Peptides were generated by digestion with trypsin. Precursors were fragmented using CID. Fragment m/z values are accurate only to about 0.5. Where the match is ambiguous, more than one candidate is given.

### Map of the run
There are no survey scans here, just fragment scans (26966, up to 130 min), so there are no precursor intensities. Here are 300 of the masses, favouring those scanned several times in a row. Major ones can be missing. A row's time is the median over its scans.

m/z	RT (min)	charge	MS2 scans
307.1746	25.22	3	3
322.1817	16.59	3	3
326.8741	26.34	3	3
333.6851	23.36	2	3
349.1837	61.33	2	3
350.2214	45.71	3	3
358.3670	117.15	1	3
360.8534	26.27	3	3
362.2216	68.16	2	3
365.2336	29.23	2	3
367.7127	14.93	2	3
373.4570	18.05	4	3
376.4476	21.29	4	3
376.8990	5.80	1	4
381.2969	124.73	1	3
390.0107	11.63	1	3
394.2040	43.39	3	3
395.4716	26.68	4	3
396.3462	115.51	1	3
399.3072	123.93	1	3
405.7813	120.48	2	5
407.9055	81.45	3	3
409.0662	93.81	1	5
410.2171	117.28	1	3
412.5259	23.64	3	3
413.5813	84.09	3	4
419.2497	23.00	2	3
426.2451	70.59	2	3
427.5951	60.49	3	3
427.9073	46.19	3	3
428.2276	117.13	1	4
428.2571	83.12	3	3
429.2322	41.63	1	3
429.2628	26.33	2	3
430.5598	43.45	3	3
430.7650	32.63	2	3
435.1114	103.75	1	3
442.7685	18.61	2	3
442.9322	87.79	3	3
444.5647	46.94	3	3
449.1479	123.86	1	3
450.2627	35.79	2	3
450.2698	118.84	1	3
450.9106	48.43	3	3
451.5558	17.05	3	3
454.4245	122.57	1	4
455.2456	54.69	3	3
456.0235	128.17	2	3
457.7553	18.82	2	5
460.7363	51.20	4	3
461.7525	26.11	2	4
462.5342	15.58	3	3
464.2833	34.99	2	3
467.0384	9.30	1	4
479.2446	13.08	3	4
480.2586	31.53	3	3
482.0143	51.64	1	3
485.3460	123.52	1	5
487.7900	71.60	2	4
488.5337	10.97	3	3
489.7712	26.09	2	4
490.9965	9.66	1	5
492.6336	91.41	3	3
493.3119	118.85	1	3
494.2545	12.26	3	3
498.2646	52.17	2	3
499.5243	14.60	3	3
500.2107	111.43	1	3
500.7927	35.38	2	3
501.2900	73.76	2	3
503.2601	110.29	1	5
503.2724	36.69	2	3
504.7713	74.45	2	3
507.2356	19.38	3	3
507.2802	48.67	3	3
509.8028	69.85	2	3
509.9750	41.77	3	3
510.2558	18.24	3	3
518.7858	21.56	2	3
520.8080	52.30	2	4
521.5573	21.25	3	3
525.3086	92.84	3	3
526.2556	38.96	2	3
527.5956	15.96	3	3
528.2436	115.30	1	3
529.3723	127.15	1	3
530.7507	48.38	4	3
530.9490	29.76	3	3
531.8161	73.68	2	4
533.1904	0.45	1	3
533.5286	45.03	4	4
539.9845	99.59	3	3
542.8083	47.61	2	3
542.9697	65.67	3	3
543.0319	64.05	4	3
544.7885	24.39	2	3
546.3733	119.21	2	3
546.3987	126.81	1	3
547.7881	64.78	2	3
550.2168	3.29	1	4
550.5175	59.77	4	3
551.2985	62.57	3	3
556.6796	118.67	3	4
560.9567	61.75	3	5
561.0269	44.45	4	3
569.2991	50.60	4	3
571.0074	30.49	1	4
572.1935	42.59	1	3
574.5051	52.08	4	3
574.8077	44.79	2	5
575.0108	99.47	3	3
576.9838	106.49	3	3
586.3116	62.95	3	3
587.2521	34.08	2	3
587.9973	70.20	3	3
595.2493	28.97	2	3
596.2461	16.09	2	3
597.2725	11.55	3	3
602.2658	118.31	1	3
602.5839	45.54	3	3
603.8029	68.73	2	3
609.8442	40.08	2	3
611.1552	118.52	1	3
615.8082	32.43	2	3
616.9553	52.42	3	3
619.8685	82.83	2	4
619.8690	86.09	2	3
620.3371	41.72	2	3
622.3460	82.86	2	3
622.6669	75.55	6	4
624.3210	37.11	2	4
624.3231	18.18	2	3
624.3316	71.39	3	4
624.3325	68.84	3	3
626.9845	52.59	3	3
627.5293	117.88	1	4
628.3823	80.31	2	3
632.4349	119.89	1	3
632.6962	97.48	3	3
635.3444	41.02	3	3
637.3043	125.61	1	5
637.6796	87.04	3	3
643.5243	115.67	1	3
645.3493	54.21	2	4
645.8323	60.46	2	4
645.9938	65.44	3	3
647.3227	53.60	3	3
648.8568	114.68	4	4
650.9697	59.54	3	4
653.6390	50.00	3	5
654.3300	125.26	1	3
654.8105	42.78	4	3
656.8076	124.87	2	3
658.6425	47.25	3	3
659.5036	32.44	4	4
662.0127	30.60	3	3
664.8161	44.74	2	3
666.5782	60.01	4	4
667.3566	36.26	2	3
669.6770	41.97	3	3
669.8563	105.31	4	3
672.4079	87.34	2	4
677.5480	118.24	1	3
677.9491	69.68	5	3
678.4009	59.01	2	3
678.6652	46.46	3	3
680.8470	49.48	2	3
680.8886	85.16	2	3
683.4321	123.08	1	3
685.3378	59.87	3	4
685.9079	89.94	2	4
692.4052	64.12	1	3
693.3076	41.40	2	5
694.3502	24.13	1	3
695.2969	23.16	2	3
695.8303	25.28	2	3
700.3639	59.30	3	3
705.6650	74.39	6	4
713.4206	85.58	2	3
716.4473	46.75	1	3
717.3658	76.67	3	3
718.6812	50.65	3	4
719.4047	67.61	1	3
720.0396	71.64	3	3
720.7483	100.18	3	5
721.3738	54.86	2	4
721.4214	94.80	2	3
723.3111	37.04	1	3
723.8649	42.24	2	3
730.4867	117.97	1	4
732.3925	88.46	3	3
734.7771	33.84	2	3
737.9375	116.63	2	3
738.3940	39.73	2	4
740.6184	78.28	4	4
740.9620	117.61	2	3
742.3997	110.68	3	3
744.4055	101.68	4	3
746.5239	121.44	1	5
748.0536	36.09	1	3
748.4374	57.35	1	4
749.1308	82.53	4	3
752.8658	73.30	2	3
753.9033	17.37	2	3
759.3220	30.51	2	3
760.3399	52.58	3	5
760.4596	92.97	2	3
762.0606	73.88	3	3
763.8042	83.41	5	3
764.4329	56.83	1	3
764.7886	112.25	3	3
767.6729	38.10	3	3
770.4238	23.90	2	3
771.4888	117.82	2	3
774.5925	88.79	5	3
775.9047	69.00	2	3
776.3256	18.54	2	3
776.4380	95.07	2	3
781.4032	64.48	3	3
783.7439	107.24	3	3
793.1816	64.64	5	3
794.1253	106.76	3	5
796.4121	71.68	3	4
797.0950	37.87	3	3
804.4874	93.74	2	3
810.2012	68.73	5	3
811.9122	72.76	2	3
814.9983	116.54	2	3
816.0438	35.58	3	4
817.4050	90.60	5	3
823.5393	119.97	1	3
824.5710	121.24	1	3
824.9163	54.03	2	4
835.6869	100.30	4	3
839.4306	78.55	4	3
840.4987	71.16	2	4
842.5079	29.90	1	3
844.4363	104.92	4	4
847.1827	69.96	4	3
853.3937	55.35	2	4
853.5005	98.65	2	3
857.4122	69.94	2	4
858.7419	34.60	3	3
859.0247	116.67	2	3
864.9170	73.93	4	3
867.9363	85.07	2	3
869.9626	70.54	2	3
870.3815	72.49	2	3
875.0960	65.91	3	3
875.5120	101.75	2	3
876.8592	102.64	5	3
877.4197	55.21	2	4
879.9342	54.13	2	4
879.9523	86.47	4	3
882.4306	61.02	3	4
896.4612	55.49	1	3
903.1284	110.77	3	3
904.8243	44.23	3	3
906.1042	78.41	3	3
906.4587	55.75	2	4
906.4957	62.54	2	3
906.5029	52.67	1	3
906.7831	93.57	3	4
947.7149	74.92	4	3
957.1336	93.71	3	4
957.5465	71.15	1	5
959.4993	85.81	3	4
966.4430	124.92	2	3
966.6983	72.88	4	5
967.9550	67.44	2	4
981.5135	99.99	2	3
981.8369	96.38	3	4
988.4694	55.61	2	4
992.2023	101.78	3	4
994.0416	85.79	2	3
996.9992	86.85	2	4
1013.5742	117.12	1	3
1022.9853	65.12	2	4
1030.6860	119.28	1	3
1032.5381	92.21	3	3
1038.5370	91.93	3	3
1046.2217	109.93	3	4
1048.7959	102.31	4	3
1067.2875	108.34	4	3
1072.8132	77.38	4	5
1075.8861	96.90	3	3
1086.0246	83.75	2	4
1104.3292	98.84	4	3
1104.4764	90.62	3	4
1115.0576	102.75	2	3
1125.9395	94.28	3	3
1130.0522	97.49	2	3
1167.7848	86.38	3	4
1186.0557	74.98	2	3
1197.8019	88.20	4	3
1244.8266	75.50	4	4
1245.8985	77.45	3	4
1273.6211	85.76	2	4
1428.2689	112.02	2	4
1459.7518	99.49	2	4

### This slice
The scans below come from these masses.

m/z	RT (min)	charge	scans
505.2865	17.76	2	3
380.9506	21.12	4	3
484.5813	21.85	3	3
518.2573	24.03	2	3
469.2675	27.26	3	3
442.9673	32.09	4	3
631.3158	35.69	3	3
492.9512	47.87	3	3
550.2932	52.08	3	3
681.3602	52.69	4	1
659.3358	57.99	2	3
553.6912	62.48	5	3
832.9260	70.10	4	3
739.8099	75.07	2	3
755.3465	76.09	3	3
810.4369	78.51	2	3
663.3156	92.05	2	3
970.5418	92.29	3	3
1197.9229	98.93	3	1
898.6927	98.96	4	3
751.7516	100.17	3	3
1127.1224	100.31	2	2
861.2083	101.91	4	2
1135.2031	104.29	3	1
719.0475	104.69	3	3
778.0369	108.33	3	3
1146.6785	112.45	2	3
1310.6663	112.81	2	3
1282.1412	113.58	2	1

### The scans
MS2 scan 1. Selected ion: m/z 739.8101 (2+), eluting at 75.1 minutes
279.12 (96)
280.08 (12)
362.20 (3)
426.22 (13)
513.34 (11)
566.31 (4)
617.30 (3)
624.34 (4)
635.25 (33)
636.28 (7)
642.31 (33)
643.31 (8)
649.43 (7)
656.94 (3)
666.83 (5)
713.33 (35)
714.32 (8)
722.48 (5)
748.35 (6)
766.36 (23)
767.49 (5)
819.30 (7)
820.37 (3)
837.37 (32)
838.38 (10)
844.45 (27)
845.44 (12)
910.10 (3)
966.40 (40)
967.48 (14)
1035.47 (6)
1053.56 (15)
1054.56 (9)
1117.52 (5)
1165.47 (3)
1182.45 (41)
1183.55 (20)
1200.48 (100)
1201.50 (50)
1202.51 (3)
Labelled peaks: 279.12 y(2); 362.20 b(3); 426.22 y(3); 513.34 y(4); 617.30 b(6)-H2O; 624.34 y(5)-H2O; 635.25 b(6); 636.28 b(6) 13C; 642.31 y(5); 643.31 y(5) 13C; 713.33 y(6); 714.32 y(6) 13C; 748.35 b(7)-H2O; 766.36 b(7); 767.49 b(7) 13C; 819.30 b(8)-H2O; 837.37 b(8); 838.38 b(8) 13C; 844.45 y(7); 845.44 y(7) 13C; 966.40 b(9); 967.48 b(9) 13C; 1035.47 b(10)-H2O; 1053.56 b(10); 1054.56 b(10) 13C; 1117.52 y(10); 1182.45 b(11)-H2O; 1183.55 b(11)-H2O 13C; 1200.48 b(11); 1201.50 b(11) 13C
Best hit: FVDSGEMAESFPY
Confidence: high, 99%
Other candidates: none

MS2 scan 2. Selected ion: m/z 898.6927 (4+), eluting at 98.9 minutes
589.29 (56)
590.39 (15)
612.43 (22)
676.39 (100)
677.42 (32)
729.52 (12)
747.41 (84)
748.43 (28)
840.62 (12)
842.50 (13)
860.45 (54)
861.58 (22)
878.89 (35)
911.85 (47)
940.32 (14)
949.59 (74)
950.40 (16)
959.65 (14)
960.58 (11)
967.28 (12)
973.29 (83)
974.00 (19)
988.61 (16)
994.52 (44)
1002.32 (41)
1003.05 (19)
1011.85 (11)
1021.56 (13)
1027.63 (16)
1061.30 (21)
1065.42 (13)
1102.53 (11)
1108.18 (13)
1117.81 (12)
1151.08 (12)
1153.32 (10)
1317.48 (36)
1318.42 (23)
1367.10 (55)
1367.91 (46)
Labelled peaks: 589.29 y(5); 590.39 y(5) 13C; 612.43 b(7); 676.39 y(6); 677.42 y(6) 13C; 747.41 y(7); 748.43 y(7) 13C; 842.50 y(8)-H2O; 860.45 y(8); 861.58 y(8) 13C; 911.85 b(26)^3; 949.59 b(19)^2; 959.65 y(9); 960.58 y(9) 13C; 994.52 y(27)^3; 1061.30 y(19)^2; 1108.18 y(30)^3; 1317.48 b(25)^2; 1367.10 b(26)^2
Best hit: AAGAELVGMEDLADQIKKGEMNFDVVIASPDAMR
Confidence: fairly high, 90%
Other candidates: none

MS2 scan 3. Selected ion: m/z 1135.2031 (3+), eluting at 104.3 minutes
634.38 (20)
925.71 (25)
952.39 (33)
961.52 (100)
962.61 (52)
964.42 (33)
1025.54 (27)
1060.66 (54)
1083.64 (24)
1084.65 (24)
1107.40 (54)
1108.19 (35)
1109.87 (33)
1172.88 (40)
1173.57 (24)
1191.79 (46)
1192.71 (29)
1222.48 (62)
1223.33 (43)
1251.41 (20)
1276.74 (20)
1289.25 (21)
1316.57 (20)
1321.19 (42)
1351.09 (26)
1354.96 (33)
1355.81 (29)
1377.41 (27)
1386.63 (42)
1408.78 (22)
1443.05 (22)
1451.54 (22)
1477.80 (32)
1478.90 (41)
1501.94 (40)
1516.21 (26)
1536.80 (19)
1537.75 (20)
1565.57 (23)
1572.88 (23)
Labelled peaks: 634.38 b(6); 952.39 b(17)^2; 961.52 y(9); 962.61 y(9) 13C; 964.42 y(17)^2; 1025.54 b(18)^2; 1060.66 y(10); 1107.40 b(19)^2; 1172.88 b(20)^2; 1173.57 y(11)-H2O; 1191.79 y(11); 1192.71 y(11) 13C; 1222.48 b(21)^2; 1321.19 y(23)^2; 1351.09 b(24)^2; 1354.96 y(12); 1355.81 y(12) 13C; 1451.54 y(25)^2; 1477.80 b(13); 1501.94 y(13); 1572.88 y(14)
Best hit: GFKGIMEGEYDHLPEQAFYMVGSIEEAVEK
Confidence: fairly high, 90%
Other candidates: none

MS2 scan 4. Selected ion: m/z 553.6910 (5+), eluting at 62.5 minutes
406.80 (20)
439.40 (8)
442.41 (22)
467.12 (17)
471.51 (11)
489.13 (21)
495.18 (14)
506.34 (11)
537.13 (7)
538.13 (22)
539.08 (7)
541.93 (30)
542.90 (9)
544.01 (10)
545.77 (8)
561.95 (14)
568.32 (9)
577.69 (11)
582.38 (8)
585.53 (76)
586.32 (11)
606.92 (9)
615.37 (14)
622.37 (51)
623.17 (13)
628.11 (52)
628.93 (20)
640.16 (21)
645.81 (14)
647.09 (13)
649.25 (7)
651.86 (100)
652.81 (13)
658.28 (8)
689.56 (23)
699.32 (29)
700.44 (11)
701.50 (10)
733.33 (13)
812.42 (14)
Labelled peaks: 406.80 b(7)^2 or y(8)^2; 442.41 b(8)^2; 506.34 b(9)^2; 541.93 b(10)^2; 568.32 b(5); 585.53 y(17)^3; 628.11 y(18)^3; 651.86 y(19)^3 or b(18)^3; 699.32 b(6); 700.44 b(6) 13C; 812.42 y(8) or b(7)
Best hit: LGK[+42.0106]VQMLAQAAEEHPLHGGTGIAHTR
Confidence: medium, 80%
Other candidates: [+42.0106]-LGKVQMLAQAAEEHPLHGGTGIAHTR - very low, 10%
Localization is not certain.

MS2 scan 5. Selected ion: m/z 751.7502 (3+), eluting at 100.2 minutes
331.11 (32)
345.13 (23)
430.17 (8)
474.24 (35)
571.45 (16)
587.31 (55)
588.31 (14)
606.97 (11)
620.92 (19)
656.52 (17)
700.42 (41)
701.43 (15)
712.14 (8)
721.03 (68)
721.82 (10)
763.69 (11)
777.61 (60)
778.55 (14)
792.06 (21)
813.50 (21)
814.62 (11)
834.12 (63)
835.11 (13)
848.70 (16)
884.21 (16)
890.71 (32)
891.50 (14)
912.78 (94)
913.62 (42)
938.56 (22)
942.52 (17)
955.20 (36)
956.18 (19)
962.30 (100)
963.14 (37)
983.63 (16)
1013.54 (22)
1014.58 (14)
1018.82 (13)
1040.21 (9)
Labelled peaks: 331.11 b(3); 345.13 y(3); 430.17 b(4); 474.24 y(4); 571.45 b(11)^2; 587.31 y(5); 588.31 y(5) 13C; 620.92 b(12)^2; 656.52 b(13)^2; 700.42 y(6); 701.43 y(6) 13C; 721.03 b(14)^2; 777.61 b(15)^2; 792.06 y(14)^2; 813.50 y(7); 814.62 y(7) 13C; 834.12 b(16)^2; 848.70 y(15)^2; 884.21 y(16)^2; 890.71 b(17)^2; 912.78 y(17)^2; 942.52 y(8); 955.20 b(18)^2; 962.30 y(18)^2; 983.63 b(19)^2; 1013.54 y(9); 1014.58 y(9) 13C; 1018.82 y(19)^2; 1040.21 b(20)^2
Best hit: C[+57.0215]GIVGAIAQRDVAEILLEGLR
Confidence: fairly high, 95%
Other candidates: none

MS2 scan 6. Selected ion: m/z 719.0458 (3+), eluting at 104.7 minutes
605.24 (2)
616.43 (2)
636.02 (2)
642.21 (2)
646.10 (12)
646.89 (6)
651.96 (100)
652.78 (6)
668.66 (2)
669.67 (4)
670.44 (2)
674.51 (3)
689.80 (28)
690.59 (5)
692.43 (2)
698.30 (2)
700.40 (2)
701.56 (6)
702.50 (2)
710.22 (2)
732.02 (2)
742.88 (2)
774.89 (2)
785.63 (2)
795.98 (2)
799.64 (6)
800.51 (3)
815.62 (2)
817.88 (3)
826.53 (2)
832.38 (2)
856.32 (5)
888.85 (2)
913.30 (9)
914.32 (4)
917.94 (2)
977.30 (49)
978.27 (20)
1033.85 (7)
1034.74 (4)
Labelled peaks: 646.10 b(17)-NH3^3 or b(17)-H2O^3; 651.96 b(17)^3; 689.80 y(12)^2 or b(18)^3; 742.88 b(13)^2; 913.30 b(16)^2; 977.30 b(17)^2
Best hit: IIHPMGEIDAMEFLINKLA
Confidence: high, 98%
Other candidates: none

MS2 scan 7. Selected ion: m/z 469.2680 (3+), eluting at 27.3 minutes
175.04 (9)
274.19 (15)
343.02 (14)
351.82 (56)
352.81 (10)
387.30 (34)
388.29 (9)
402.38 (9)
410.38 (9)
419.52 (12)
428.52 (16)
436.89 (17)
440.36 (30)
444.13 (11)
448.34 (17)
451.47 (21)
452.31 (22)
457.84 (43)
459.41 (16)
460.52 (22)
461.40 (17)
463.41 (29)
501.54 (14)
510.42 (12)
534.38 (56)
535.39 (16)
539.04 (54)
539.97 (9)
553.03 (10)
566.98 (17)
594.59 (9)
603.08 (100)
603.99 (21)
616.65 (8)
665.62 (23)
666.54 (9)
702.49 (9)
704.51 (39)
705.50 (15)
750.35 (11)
Labelled peaks: 175.04 y(1); 274.19 y(2); 351.82 b(6)^2; 387.30 y(3); 388.29 y(3) 13C; 410.38 y(6)^2; 436.89 b(7)^2; 463.41 parent-H2O^3; 510.42 b(8)^2; 534.38 y(4); 535.39 y(4) 13C; 539.04 y(8)^2; 566.98 b(9)^2; 603.08 y(9)^2; 616.65 b(10)^2; 702.49 b(6); 704.51 y(5); 705.50 y(5) 13C
Best hit: SNKRTDK[+42.0106]FIVR
Confidence: high, 99%
Other candidates: none

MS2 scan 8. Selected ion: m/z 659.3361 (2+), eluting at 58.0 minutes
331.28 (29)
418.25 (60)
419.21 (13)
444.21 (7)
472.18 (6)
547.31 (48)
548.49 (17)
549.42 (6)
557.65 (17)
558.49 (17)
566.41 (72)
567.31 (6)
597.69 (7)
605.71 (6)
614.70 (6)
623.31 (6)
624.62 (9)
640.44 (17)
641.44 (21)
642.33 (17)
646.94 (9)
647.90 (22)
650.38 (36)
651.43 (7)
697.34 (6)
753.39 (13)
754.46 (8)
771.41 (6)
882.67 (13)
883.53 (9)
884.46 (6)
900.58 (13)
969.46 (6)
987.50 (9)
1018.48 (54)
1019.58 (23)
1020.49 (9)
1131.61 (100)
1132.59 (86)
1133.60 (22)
Labelled peaks: 566.41 y(9)^2; 650.38 parent-H2O^2; 1018.48 y(8); 1019.58 y(8) 13C; 1131.61 y(9); 1132.59 y(9) 13C
Best hit: GEIEQLVEWSK
Confidence: very low, 25%
Other candidates: none

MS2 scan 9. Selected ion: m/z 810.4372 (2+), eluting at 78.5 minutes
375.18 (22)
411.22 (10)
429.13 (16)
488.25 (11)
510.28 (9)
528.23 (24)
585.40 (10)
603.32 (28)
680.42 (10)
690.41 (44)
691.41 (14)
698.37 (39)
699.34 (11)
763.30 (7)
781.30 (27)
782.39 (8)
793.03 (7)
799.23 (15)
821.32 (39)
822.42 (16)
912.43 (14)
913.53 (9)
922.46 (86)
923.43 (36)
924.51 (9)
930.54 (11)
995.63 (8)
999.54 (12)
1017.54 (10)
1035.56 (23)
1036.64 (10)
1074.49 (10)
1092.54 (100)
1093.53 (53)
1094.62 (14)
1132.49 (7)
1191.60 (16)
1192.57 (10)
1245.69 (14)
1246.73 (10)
Labelled peaks: 375.18 y(3); 411.22 b(4)-H2O; 429.13 b(4); 488.25 y(4); 510.28 b(5)-H2O; 528.23 b(5); 585.40 b(6) or y(5)-H2O; 603.32 y(5); 680.42 b(7)-H2O; 690.41 y(6); 691.41 y(6) 13C; 698.37 b(7); 699.34 b(7) 13C; 821.32 y(7); 822.42 y(7) 13C; 912.43 b(9)-H2O; 913.53 b(9)-H2O 13C; 922.46 y(8); 923.43 y(8) 13C; 930.54 b(9); 999.54 b(10)-H2O; 1017.54 b(10); 1035.56 y(9); 1036.64 y(9) 13C; 1074.49 y(10)-H2O; 1092.54 y(10); 1093.53 y(10) 13C; 1132.49 b(11); 1191.60 y(11); 1192.57 y(11) 13C; 1245.69 b(12); 1246.73 b(12) 13C
Best hit: VSELVGLTMSDISLR
Confidence: high, 99%
Other candidates: none

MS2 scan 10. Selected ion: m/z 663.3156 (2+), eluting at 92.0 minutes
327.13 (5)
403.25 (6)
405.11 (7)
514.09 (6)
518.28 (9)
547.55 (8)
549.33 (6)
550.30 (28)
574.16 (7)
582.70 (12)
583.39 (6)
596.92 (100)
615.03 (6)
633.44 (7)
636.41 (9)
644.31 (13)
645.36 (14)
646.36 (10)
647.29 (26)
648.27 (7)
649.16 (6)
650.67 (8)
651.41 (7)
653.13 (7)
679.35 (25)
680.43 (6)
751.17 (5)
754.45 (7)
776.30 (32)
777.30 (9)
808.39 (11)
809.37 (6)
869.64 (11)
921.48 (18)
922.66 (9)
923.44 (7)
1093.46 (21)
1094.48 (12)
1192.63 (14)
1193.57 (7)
Labelled peaks: 403.25 b(4); 405.11 y(4); 518.28 y(5); 550.30 b(5); 647.29 y(6); 648.27 y(6) 13C; 651.41 a(6); 679.35 b(6); 680.43 b(6) 13C; 776.30 y(7); 777.30 y(7) 13C; 808.39 b(7); 809.37 b(7) 13C; 921.48 b(8); 922.66 b(8) 13C; 1093.46 b(10); 1094.48 b(10) 13C; 1192.63 b(11); 1193.57 b(11) 13C
Best hit: ALFAFEEIDGVD
Confidence: high, 99%
Other candidates: none

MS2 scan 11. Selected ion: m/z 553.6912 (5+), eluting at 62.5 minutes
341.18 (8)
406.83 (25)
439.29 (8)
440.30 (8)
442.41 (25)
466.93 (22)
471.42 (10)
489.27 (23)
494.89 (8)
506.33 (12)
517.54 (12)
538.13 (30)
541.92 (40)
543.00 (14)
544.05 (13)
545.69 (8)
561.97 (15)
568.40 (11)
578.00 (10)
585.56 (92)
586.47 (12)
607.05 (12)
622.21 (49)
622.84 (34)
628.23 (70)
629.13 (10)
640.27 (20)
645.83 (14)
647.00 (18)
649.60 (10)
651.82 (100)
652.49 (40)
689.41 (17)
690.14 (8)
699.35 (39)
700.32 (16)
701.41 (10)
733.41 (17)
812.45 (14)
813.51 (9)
Labelled peaks: 341.18 b(3); 406.83 b(7)^2 or y(8)^2; 442.41 b(8)^2; 506.33 b(9)^2; 538.13 y(15)^3; 541.92 b(10)^2; 568.40 b(5); 585.56 y(17)^3; 628.23 y(18)^3; 651.82 y(19)^3 or b(18)^3; 699.35 b(6); 700.32 b(6) 13C; 812.45 y(8) or b(7)
Best hit: LGK[+42.0106]VQMLAQAAEEHPLHGGTGIAHTR
Confidence: medium, 65%
Other candidates: [+42.0106]-LGKVQMLAQAAEEHPLHGGTGIAHTR - very low, 25%
Localization is not certain.

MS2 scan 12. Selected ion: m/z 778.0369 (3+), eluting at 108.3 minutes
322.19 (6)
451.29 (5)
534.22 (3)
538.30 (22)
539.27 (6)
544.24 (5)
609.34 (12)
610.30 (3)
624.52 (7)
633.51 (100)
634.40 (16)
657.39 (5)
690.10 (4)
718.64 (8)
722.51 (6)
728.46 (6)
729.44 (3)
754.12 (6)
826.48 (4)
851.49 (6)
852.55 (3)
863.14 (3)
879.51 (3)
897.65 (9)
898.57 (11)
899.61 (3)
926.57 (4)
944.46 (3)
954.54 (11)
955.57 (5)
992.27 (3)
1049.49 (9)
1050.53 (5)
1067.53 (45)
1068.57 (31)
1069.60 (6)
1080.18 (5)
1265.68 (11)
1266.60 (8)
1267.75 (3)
Labelled peaks: 451.29 y(3); 538.30 y(4); 539.27 y(4) 13C; 609.34 y(5); 610.30 y(5) 13C; 624.52 y(11)-H2O^2; 633.51 y(11)^2; 690.10 y(12)^2; 718.64 y(13)^2; 722.51 y(6); 754.12 y(14)^2; 826.48 b(6); 851.49 y(7); 852.55 y(7) 13C; 879.51 b(7)-H2O; 897.65 b(7) or b(16)^2; 954.54 b(8); 955.57 b(8) 13C; 992.27 y(18)^2; 1049.49 b(9)-H2O; 1050.53 b(9)-H2O 13C; 1067.53 b(9); 1068.57 b(9) 13C; 1265.68 y(11); 1266.60 y(11) 13C
Best hit: YWFESLAGIPCDVEIASEFR
Confidence: high, 99%
Other candidates: none

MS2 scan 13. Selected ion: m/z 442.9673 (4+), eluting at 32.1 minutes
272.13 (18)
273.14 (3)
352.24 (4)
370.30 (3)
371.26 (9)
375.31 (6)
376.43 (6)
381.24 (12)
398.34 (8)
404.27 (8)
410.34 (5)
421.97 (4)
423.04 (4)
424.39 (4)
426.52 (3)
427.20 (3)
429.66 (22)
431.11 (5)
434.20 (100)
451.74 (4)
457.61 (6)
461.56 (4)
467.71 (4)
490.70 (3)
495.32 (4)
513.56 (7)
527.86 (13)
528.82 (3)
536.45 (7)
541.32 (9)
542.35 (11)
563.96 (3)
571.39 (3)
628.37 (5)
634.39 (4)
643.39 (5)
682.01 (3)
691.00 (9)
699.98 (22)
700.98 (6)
Labelled peaks: 272.13 y(2); 371.26 b(3); 628.37 b(5); 691.00 y(12)-H2O^2; 699.98 y(12)^2
Best hit: ELQC[+57.0215]PVGVPC[+57.0215]QQTPR
Confidence: low, 60%
Other candidates: none

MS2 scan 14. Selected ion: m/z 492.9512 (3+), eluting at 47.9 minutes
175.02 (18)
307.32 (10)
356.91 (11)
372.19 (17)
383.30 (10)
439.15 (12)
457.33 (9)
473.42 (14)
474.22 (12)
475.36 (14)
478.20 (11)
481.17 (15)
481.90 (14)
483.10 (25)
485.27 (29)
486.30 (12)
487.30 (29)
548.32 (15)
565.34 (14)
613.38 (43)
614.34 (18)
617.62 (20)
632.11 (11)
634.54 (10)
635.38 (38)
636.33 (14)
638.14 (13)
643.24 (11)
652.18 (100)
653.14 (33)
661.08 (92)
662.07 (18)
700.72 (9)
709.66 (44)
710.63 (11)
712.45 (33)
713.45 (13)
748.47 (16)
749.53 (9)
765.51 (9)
Labelled peaks: 175.02 y(1); 307.32 b(6)^2; 356.91 b(7)^2; 372.19 b(4); 383.30 y(6)^2; 478.20 y(3); 485.27 b(5); 486.30 b(5) 13C; 548.32 y(4)-NH3; 565.34 y(4); 613.38 b(6); 614.34 b(6) 13C; 617.62 y(11)^2; 652.18 b(12)^2 or y(5); 661.08 y(12)^2; 712.45 b(7); 713.45 b(7) 13C; 765.51 y(6)
Best hit: RSGAIQVLSSFRR
Confidence: high, 99%
Other candidates: none

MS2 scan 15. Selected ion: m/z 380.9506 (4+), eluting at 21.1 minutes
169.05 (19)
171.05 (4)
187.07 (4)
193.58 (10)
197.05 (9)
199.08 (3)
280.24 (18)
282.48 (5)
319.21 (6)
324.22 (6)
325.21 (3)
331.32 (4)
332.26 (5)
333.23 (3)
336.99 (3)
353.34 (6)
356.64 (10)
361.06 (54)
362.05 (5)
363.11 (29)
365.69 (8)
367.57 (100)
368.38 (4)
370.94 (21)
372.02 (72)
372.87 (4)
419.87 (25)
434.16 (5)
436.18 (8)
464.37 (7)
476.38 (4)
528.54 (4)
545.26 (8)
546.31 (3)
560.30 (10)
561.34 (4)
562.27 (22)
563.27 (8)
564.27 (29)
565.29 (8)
Labelled peaks: no assignments
Best hit: no reliable match

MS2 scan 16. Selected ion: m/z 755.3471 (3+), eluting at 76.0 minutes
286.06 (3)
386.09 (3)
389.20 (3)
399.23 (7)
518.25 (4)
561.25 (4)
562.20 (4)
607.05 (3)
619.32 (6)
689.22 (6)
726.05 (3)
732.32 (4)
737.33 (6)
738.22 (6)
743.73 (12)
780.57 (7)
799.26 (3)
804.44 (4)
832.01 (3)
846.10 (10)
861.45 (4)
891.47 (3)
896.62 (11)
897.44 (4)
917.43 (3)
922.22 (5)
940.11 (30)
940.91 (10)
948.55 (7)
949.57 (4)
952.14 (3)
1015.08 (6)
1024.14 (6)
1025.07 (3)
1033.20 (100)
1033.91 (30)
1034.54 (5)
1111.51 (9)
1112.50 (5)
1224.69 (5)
Labelled peaks: 386.09 b(3); 607.05 y(10)^2; 780.57 y(13)^2; 846.10 y(14)^2; 896.62 y(15)^2; 940.11 y(16)^2; 1033.20 y(17)^2
Best hit: AQWSTMCMLVELHTQSQDR
Confidence: fairly high, 90%
Other candidates: none

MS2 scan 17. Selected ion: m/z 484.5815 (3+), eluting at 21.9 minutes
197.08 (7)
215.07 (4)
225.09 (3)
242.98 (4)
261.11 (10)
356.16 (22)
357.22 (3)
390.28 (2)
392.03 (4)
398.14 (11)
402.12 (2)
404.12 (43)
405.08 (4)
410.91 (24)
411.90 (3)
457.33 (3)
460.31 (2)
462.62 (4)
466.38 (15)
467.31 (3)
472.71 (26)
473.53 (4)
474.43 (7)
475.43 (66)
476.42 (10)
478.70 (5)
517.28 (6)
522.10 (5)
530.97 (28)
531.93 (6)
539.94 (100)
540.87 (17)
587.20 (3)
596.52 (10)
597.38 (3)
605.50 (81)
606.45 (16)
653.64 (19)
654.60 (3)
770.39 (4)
Labelled peaks: 215.07 a(2); 225.09 b(2)-H2O; 356.16 b(3)-H2O; 357.22 b(3)-H2O 13C; 404.12 y(10)^3; 410.91 y(7)^2; 460.31 y(4); 466.38 y(8)-H2O^2; 475.43 y(8)^2; 517.28 y(5); 530.97 y(9)-H2O^2; 539.94 y(9)^2; 596.52 y(10)-H2O^2; 605.50 y(10)^2; 653.64 b(11)^2; 770.39 b(6)-H2O
Best hit: EIMEERFGQKGK
Confidence: high, 99%
Other candidates: none

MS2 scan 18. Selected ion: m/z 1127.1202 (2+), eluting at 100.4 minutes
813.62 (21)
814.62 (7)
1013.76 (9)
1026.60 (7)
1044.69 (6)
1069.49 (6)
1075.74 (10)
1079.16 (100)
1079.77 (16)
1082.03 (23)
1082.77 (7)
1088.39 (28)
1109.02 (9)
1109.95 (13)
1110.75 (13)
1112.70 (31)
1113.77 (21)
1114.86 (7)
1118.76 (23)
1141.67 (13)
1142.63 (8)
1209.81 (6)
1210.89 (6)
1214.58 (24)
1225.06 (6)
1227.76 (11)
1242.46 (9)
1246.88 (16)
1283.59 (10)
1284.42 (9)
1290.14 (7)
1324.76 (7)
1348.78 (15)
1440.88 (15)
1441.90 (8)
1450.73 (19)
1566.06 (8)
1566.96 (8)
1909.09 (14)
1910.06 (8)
Labelled peaks: 813.62 y(7); 814.62 y(7) 13C; 1013.76 y(9); 1026.60 b(10); 1112.70 y(10); 1113.77 y(10) 13C; 1141.67 b(11); 1142.63 b(11) 13C; 1209.81 y(11)-H2O; 1227.76 y(11); 1440.88 b(14); 1441.90 b(14) 13C; 1566.06 y(14)-NH3; 1566.96 y(14)-NH3 13C; 1909.09 b(18); 1910.06 b(18) 13C
Best hit: C[+57.0215]GIVGAIAQRDVAEILLEGLR
Confidence: fairly high, 90%
Other candidates: none

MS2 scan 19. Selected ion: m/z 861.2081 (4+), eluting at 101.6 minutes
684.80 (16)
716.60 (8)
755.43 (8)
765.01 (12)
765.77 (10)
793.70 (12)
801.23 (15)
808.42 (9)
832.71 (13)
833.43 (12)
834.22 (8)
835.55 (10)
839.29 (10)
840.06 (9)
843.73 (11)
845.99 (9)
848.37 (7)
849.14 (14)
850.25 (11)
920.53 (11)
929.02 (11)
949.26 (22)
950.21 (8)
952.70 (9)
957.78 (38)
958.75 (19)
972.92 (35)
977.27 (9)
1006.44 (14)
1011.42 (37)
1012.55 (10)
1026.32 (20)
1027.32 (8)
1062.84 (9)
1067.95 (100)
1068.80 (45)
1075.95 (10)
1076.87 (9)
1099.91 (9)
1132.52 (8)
Labelled peaks: 716.60 y(12)^2; 765.01 b(14)^2; 793.70 b(15)^2 or y(21)^3; 929.02 y(16)^2; 957.78 y(17)^2; 972.92 y(26)^3; 1006.44 b(19)^2; 1026.32 y(18)^2; 1067.95 y(29)^3; 1075.95 y(19)^2; 1132.52 y(20)^2
Best hit: LKGLDASIEHDIVHGLQALPSRIEQMLSQDK
Confidence: fairly high, 90%
Other candidates: none

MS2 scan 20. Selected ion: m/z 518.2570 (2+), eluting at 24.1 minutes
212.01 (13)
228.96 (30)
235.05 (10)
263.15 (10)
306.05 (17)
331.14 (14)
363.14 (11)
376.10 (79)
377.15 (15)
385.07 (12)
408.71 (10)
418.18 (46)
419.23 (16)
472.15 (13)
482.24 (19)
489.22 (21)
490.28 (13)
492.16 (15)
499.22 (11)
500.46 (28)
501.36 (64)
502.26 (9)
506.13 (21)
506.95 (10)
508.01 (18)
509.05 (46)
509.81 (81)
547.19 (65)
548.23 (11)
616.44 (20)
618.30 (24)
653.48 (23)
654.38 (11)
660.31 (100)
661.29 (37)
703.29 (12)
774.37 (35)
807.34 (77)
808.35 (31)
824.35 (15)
Labelled peaks: 212.01 b(2)-NH3; 228.96 b(2); 331.14 y(3); 376.10 b(3); 377.15 b(3) 13C; 418.18 y(4); 419.23 y(4) 13C; 472.15 b(4)-NH3; 489.22 b(4); 509.05 parent-H2O^2; 547.19 y(5); 548.23 y(5) 13C; 618.30 b(5); 660.31 y(6); 661.29 y(6) 13C; 807.34 y(7); 808.35 y(7) 13C
Best hit: NNFIESPSK
Confidence: high, 99%
Other candidates: none

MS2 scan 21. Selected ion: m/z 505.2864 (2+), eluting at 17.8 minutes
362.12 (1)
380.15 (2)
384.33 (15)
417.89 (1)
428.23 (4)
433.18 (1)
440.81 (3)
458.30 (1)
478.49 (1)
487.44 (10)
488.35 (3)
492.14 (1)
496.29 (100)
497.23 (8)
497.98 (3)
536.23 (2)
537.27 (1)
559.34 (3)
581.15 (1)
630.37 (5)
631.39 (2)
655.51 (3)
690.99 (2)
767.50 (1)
Labelled peaks: 380.15 b(3); 384.33 y(7)^2; 440.81 y(8)^2; 496.29 parent-H2O^2; 559.34 y(5); 630.37 y(6); 631.39 y(6) 13C
Best hit: ELHATTPLK
Confidence: high, 99%
Other candidates: none

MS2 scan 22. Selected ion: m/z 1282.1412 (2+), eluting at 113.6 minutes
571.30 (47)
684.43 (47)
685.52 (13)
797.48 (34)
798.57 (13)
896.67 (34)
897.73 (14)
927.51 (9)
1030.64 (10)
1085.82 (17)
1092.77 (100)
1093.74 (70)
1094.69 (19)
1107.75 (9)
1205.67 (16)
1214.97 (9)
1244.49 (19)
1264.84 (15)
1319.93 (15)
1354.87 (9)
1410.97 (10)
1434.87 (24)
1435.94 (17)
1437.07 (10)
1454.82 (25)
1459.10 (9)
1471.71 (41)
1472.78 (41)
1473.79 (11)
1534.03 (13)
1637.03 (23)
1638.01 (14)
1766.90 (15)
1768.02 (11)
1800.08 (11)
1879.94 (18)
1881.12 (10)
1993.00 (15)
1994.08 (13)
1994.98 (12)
Labelled peaks: 571.30 y(5); 684.43 y(6); 685.52 y(6) 13C; 797.48 y(7); 798.57 y(7) 13C; 896.67 y(8); 897.73 y(8) 13C; 927.51 b(8); 1030.64 b(9); 1092.77 y(10); 1093.74 y(10) 13C; 1205.67 y(11); 1244.49 b(11); 1319.93 y(12); 1434.87 y(13); 1435.94 y(13) 13C; 1471.71 b(13); 1472.78 b(13) 13C; 1534.03 y(14); 1637.03 y(15); 1638.01 y(15) 13C; 1766.90 b(16); 1768.02 b(16) 13C; 1800.08 y(16); 1879.94 b(17); 1881.12 b(17) 13C; 1993.00 b(18); 1994.08 b(18) 13C
Best hit: ALEDMGFYCVDNLPVVLLPDLAR
Confidence: fairly high, 90%
Other candidates: none

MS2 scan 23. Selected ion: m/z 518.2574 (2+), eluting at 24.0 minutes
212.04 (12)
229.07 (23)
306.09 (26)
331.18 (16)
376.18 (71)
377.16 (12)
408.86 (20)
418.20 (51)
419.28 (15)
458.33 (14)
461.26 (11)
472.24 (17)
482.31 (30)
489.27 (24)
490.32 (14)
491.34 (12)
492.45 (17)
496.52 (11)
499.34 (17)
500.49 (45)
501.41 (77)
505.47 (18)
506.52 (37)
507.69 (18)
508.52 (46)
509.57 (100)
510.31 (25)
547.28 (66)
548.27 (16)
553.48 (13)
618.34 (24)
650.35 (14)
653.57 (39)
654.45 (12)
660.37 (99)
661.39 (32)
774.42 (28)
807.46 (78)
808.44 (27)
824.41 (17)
Same precursor as scan 20 and at about the same time. Recurring here: that scan's b(3), b(4), b(5), y(3), y(4), y(5), y(6) and y(7).
Labelled peaks: 212.04 b(2)-NH3; 229.07 b(2); 331.18 y(3); 376.18 b(3); 377.16 b(3) 13C; 418.20 y(4); 419.28 y(4) 13C; 461.26 y(8)^2 or a(4); 472.24 b(4)-NH3; 489.27 b(4); 509.57 parent-H2O^2; 547.28 y(5); 548.27 y(5) 13C; 618.34 b(5); 660.37 y(6); 661.39 y(6) 13C; 774.42 a(7); 807.46 y(7); 808.44 y(7) 13C
Best hit: NNFIESPSK
Confidence: high, 99%
Other candidates: none

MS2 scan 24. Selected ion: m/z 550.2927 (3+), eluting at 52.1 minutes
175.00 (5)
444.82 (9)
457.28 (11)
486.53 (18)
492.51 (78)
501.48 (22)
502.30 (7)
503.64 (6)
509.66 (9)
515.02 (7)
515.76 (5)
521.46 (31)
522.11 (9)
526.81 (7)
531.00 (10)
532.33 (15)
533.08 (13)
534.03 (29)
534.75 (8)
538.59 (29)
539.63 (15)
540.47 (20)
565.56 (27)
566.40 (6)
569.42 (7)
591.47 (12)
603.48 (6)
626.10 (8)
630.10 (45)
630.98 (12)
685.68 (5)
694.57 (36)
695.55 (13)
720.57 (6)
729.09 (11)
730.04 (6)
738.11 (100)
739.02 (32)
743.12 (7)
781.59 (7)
Labelled peaks: no assignments
Best hit: unknown

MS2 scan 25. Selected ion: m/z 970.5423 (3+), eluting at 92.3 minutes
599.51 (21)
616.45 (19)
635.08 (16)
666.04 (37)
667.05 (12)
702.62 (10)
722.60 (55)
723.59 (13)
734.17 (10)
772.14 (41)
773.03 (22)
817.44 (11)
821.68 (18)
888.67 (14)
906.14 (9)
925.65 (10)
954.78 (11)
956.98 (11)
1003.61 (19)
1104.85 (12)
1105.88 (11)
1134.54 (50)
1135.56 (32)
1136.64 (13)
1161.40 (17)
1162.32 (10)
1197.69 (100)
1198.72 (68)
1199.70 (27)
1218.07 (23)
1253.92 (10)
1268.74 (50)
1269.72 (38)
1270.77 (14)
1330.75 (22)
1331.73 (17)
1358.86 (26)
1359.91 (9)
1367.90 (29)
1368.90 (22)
Labelled peaks: 599.51 y(10)^2; 616.45 b(12)^2; 635.08 y(11)^2; 666.04 b(13)^2; 702.62 b(7); 722.60 b(14)^2; 734.17 y(13)^2; 772.14 b(15)^2; 817.44 b(8); 821.68 b(16)^2; 888.67 y(16)^2 or b(9); 1003.61 b(10); 1104.85 y(20)^2; 1134.54 b(11); 1135.56 b(11) 13C; 1161.40 y(21)^2; 1197.69 y(10); 1198.72 y(10) 13C; 1218.07 y(22)^2; 1268.74 y(11); 1269.72 y(11) 13C; 1330.75 b(13); 1331.73 b(13) 13C; 1367.90 y(12); 1368.90 y(12) 13C
Best hit: HGPLALIDADMPVIVVAPNNELLEKLK
Confidence: high, 99%
Other candidates: none

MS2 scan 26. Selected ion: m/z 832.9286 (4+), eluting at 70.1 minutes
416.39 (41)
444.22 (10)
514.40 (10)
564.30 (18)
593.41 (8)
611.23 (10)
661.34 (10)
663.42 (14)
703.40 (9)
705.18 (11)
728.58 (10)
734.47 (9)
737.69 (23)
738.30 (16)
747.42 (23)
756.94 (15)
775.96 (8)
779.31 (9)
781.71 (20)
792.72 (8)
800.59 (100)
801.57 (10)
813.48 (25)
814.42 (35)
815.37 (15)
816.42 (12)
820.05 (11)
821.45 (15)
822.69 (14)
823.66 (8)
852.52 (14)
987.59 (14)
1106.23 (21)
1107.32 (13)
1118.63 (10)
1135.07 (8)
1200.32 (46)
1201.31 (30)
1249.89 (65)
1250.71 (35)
Labelled peaks: 416.39 y(8)^2; 564.30 y(5); 663.42 y(6); 734.47 y(7); 756.94 b(14)^2; 779.31 b(7) or y(21)^3; 781.71 b(21)^3; 800.59 b(22)^3; 813.48 b(15)^2 or y(8)-H2O; 814.42 y(8)-NH3; 815.37 y(8)-NH3 13C; 852.52 y(16)^2; 987.59 y(10); 1106.23 b(20)^2; 1118.63 y(11); 1200.32 b(22)^2; 1249.89 b(23)^2
Best hit: IKHTAIDGGTFQNEITDRNVMGVPAVFVNGK
Confidence: fairly high, 90%
Other candidates: none

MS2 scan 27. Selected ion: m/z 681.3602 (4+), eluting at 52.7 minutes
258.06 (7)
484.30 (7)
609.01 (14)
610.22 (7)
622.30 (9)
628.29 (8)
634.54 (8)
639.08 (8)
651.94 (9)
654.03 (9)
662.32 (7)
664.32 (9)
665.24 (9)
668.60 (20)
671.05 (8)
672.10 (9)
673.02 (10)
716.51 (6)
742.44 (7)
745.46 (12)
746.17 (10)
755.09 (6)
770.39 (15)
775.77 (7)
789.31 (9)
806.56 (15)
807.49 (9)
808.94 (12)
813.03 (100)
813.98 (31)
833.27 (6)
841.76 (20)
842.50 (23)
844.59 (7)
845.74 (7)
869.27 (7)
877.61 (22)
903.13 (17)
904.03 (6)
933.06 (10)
Labelled peaks: 258.06 y(2)-H2O; 484.30 y(4); 609.01 y(12)^2; 651.94 y(19)^3; 770.39 b(7); 775.77 y(22)^3; 806.56 y(15)^2; 808.94 y(23)^3; 841.76 y(16)^2; 869.27 y(9); 877.61 y(17)^2
Best hit: LGKVQMLAQAAEEHPLHGGTGIAHTR
Confidence: fairly high, 90%
Other candidates: none

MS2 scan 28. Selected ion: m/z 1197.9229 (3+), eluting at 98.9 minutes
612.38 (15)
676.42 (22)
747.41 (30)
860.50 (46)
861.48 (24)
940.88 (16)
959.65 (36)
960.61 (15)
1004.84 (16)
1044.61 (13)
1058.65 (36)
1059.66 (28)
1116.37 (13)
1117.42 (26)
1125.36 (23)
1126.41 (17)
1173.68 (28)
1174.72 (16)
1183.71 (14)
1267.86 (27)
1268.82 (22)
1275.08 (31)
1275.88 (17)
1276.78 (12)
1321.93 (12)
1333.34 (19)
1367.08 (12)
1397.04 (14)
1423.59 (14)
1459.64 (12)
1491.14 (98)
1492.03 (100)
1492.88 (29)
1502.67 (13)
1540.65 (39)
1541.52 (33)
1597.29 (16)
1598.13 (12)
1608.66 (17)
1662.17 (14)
Same neutral mass as scan 2, at another charge and at about the same time. Shared peaks include scan 2's b(7), b(26)^2, y(6), y(7), y(8) and y(9).
Labelled peaks: 612.38 b(7); 676.42 y(6); 747.41 y(7); 860.50 y(8); 861.48 y(8) 13C; 940.88 y(17)^2 or b(19)-H2O^2; 959.65 y(9); 960.61 y(9) 13C; 1004.84 y(18)^2; 1044.61 b(11); 1058.65 y(10); 1059.66 y(10) 13C; 1116.37 y(20)-H2O^2; 1125.36 y(20)^2; 1173.68 y(11); 1174.72 y(11) 13C; 1267.86 b(24)^2; 1275.08 y(23)^2; 1367.08 b(26)^2; 1397.04 y(25)^2; 1423.59 b(27)^2; 1491.14 y(27)^2; 1502.67 b(29)^2; 1540.65 y(28)^2; 1597.29 y(29)^2; 1608.66 b(31)^2
Best hit: AAGAELVGMEDLADQIKKGEMNFDVVIASPDAMR
Confidence: fairly high, 90%
Other candidates: none

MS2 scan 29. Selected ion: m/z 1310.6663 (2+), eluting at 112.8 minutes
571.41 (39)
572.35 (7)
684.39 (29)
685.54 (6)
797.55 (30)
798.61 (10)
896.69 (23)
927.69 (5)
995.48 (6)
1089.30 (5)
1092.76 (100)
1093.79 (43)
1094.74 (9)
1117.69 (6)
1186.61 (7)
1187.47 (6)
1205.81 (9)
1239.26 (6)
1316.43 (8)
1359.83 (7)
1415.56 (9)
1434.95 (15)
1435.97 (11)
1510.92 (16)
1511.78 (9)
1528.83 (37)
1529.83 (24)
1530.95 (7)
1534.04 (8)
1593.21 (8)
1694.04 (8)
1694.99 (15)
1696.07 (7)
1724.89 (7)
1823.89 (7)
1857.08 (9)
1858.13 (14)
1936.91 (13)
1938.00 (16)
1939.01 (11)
Compared with scan 22, this peptide measures about 57.05 Da heavier. Shared peaks include scan 22's y(5), y(6), y(7), y(8), y(10), y(11), y(13) and y(14). Moved by the same mass: scan 22's b(13) to 1528.83, b(16) to 1823.89, b(17) to 1936.91, y(15) to 1694.04, y(16) to 1857.08.
Labelled peaks: 571.41 y(5); 572.35 y(5) 13C; 684.39 y(6); 685.54 y(6) 13C; 797.55 y(7); 798.61 y(7) 13C; 896.69 y(8); 1092.76 y(10); 1093.79 y(10) 13C; 1186.61 b(10); 1187.47 b(10) 13C; 1205.81 y(11); 1415.56 b(12); 1434.95 y(13); 1435.97 y(13) 13C; 1528.83 b(13); 1529.83 b(13) 13C; 1534.04 y(14); 1694.04 y(15); 1724.89 b(15); 1823.89 b(16); 1857.08 y(16); 1936.91 b(17); 1938.00 b(17) 13C
Best hit: ALEDMGFYC[+57.0215]VDNLPVVLLPDLAR
Confidence: fairly high, 90%
Other candidates: none

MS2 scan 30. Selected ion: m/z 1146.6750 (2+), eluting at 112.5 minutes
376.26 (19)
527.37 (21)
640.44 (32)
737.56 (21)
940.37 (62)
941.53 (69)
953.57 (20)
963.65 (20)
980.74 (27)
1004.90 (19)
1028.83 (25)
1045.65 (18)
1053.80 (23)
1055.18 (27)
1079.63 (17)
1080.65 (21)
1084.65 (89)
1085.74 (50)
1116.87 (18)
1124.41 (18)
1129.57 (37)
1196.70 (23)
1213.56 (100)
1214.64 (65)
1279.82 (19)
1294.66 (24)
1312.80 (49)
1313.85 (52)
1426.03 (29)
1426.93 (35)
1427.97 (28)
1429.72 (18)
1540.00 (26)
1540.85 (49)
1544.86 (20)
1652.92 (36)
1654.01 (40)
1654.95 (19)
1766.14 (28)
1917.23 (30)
Labelled peaks: 376.26 y(4); 527.37 b(5); 640.44 b(6); 940.37 y(18)^2 or y(9); 963.65 b(9)-NH3; 980.74 b(9); 1079.63 b(10); 1084.65 y(11); 1085.74 y(11) 13C; 1196.70 y(12)-NH3; 1213.56 y(12); 1214.64 y(12) 13C; 1294.66 y(13)-H2O; 1312.80 y(13); 1426.03 y(14); 1540.00 y(15); 1544.86 b(15)-H2O; 1652.92 y(16); 1654.01 y(16) 13C; 1766.14 y(17); 1917.23 b(18)
Best hit: AITQLILNLVEGSPIKLIDGGK
Confidence: fairly high, 90%
Other candidates: none

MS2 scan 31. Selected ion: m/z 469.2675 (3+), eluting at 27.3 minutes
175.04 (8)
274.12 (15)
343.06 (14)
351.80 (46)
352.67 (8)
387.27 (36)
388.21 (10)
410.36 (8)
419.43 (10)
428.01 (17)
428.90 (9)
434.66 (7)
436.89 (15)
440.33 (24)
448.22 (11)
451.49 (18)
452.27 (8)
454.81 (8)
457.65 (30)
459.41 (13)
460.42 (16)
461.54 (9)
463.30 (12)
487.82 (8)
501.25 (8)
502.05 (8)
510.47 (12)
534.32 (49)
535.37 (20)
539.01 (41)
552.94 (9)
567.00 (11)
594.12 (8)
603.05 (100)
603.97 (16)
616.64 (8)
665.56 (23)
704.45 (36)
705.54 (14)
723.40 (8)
Same precursor as scan 7 and at about the same time. The peaks in common include that scan's y(1), y(2), y(3), y(4), y(5), y(6)^2, y(8)^2 and y(9)^2.
Labelled peaks: 175.04 y(1); 274.12 y(2); 351.80 b(6)^2; 387.27 y(3); 388.21 y(3) 13C; 410.36 y(6)^2; 436.89 b(7)^2; 463.30 parent-H2O^3; 501.25 b(8)-H2O^2; 510.47 b(8)^2; 534.32 y(4); 535.37 y(4) 13C; 539.01 y(8)^2; 567.00 b(9)^2; 603.05 y(9)^2; 616.64 b(10)^2; 704.45 y(5); 705.54 y(5) 13C
Best hit: SNKRTDK[+42.0106]FIVR
Confidence: high, 99%
Other candidates: none

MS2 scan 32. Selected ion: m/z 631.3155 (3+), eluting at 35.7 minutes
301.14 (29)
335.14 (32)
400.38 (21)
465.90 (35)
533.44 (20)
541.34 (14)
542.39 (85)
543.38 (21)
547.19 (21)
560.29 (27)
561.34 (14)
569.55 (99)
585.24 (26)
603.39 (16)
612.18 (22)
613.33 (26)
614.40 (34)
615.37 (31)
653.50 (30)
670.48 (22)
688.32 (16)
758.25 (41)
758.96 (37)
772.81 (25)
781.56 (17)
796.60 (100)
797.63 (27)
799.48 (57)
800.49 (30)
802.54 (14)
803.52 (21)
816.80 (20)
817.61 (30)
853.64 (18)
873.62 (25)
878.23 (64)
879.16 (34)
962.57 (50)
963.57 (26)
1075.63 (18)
Labelled peaks: 301.14 b(2); 400.38 y(7)^2; 465.90 b(7)^2; 542.39 y(5); 543.38 y(5) 13C; 547.19 b(8)^2; 560.29 b(4); 612.18 b(9)^2; 653.50 y(6)-NH3; 670.48 y(6); 688.32 b(5); 781.56 b(12)^2; 796.60 y(13)^2; 799.48 y(7); 800.49 y(7) 13C; 816.80 b(13)^2; 873.62 b(14)^2; 878.23 y(14)^2; 962.57 y(8); 963.57 y(8) 13C; 1075.63 y(9)
Best hit: HYMQKEIYEQPNAIK
Confidence: high, 99%
Other candidates: none

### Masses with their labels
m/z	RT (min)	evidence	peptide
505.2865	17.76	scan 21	ELHATTPLK
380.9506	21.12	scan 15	no label
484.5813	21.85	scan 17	EIMEERFGQKGK
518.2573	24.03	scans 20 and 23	NNFIESPSK
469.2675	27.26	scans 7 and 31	SNKRTDK[+42.0106]FIVR
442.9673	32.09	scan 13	ELQC[+57.0215]PVGVPC[+57.0215]QQTPR (uncertain)
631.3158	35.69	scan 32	HYMQKEIYEQPNAIK
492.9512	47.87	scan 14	RSGAIQVLSSFRR
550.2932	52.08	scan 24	no label
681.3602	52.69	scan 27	LGKVQMLAQAAEEHPLHGGTGIAHTR
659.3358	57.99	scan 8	GEIEQLVEWSK (only a guess)
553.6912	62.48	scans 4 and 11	LGK[+42.0106]VQMLAQAAEEHPLHGGTGIAHTR (site uncertain)
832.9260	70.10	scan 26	IKHTAIDGGTFQNEITDRNVMGVPAVFVNGK
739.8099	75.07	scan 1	FVDSGEMAESFPY
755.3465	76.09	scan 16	AQWSTMCMLVELHTQSQDR
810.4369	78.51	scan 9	VSELVGLTMSDISLR
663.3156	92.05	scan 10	ALFAFEEIDGVD
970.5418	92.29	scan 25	HGPLALIDADMPVIVVAPNNELLEKLK
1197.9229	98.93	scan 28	AAGAELVGMEDLADQIKKGEMNFDVVIASPDAMR
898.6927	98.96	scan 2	AAGAELVGMEDLADQIKKGEMNFDVVIASPDAMR
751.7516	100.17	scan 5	C[+57.0215]GIVGAIAQRDVAEILLEGLR
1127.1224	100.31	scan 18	C[+57.0215]GIVGAIAQRDVAEILLEGLR
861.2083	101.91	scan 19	LKGLDASIEHDIVHGLQALPSRIEQMLSQDK
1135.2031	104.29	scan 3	GFKGIMEGEYDHLPEQAFYMVGSIEEAVEK
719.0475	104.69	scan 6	IIHPMGEIDAMEFLINKLA
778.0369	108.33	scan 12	YWFESLAGIPCDVEIASEFR
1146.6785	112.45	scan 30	AITQLILNLVEGSPIKLIDGGK
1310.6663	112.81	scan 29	ALEDMGFYC[+57.0215]VDNLPVVLLPDLAR
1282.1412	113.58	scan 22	ALEDMGFYCVDNLPVVLLPDLAR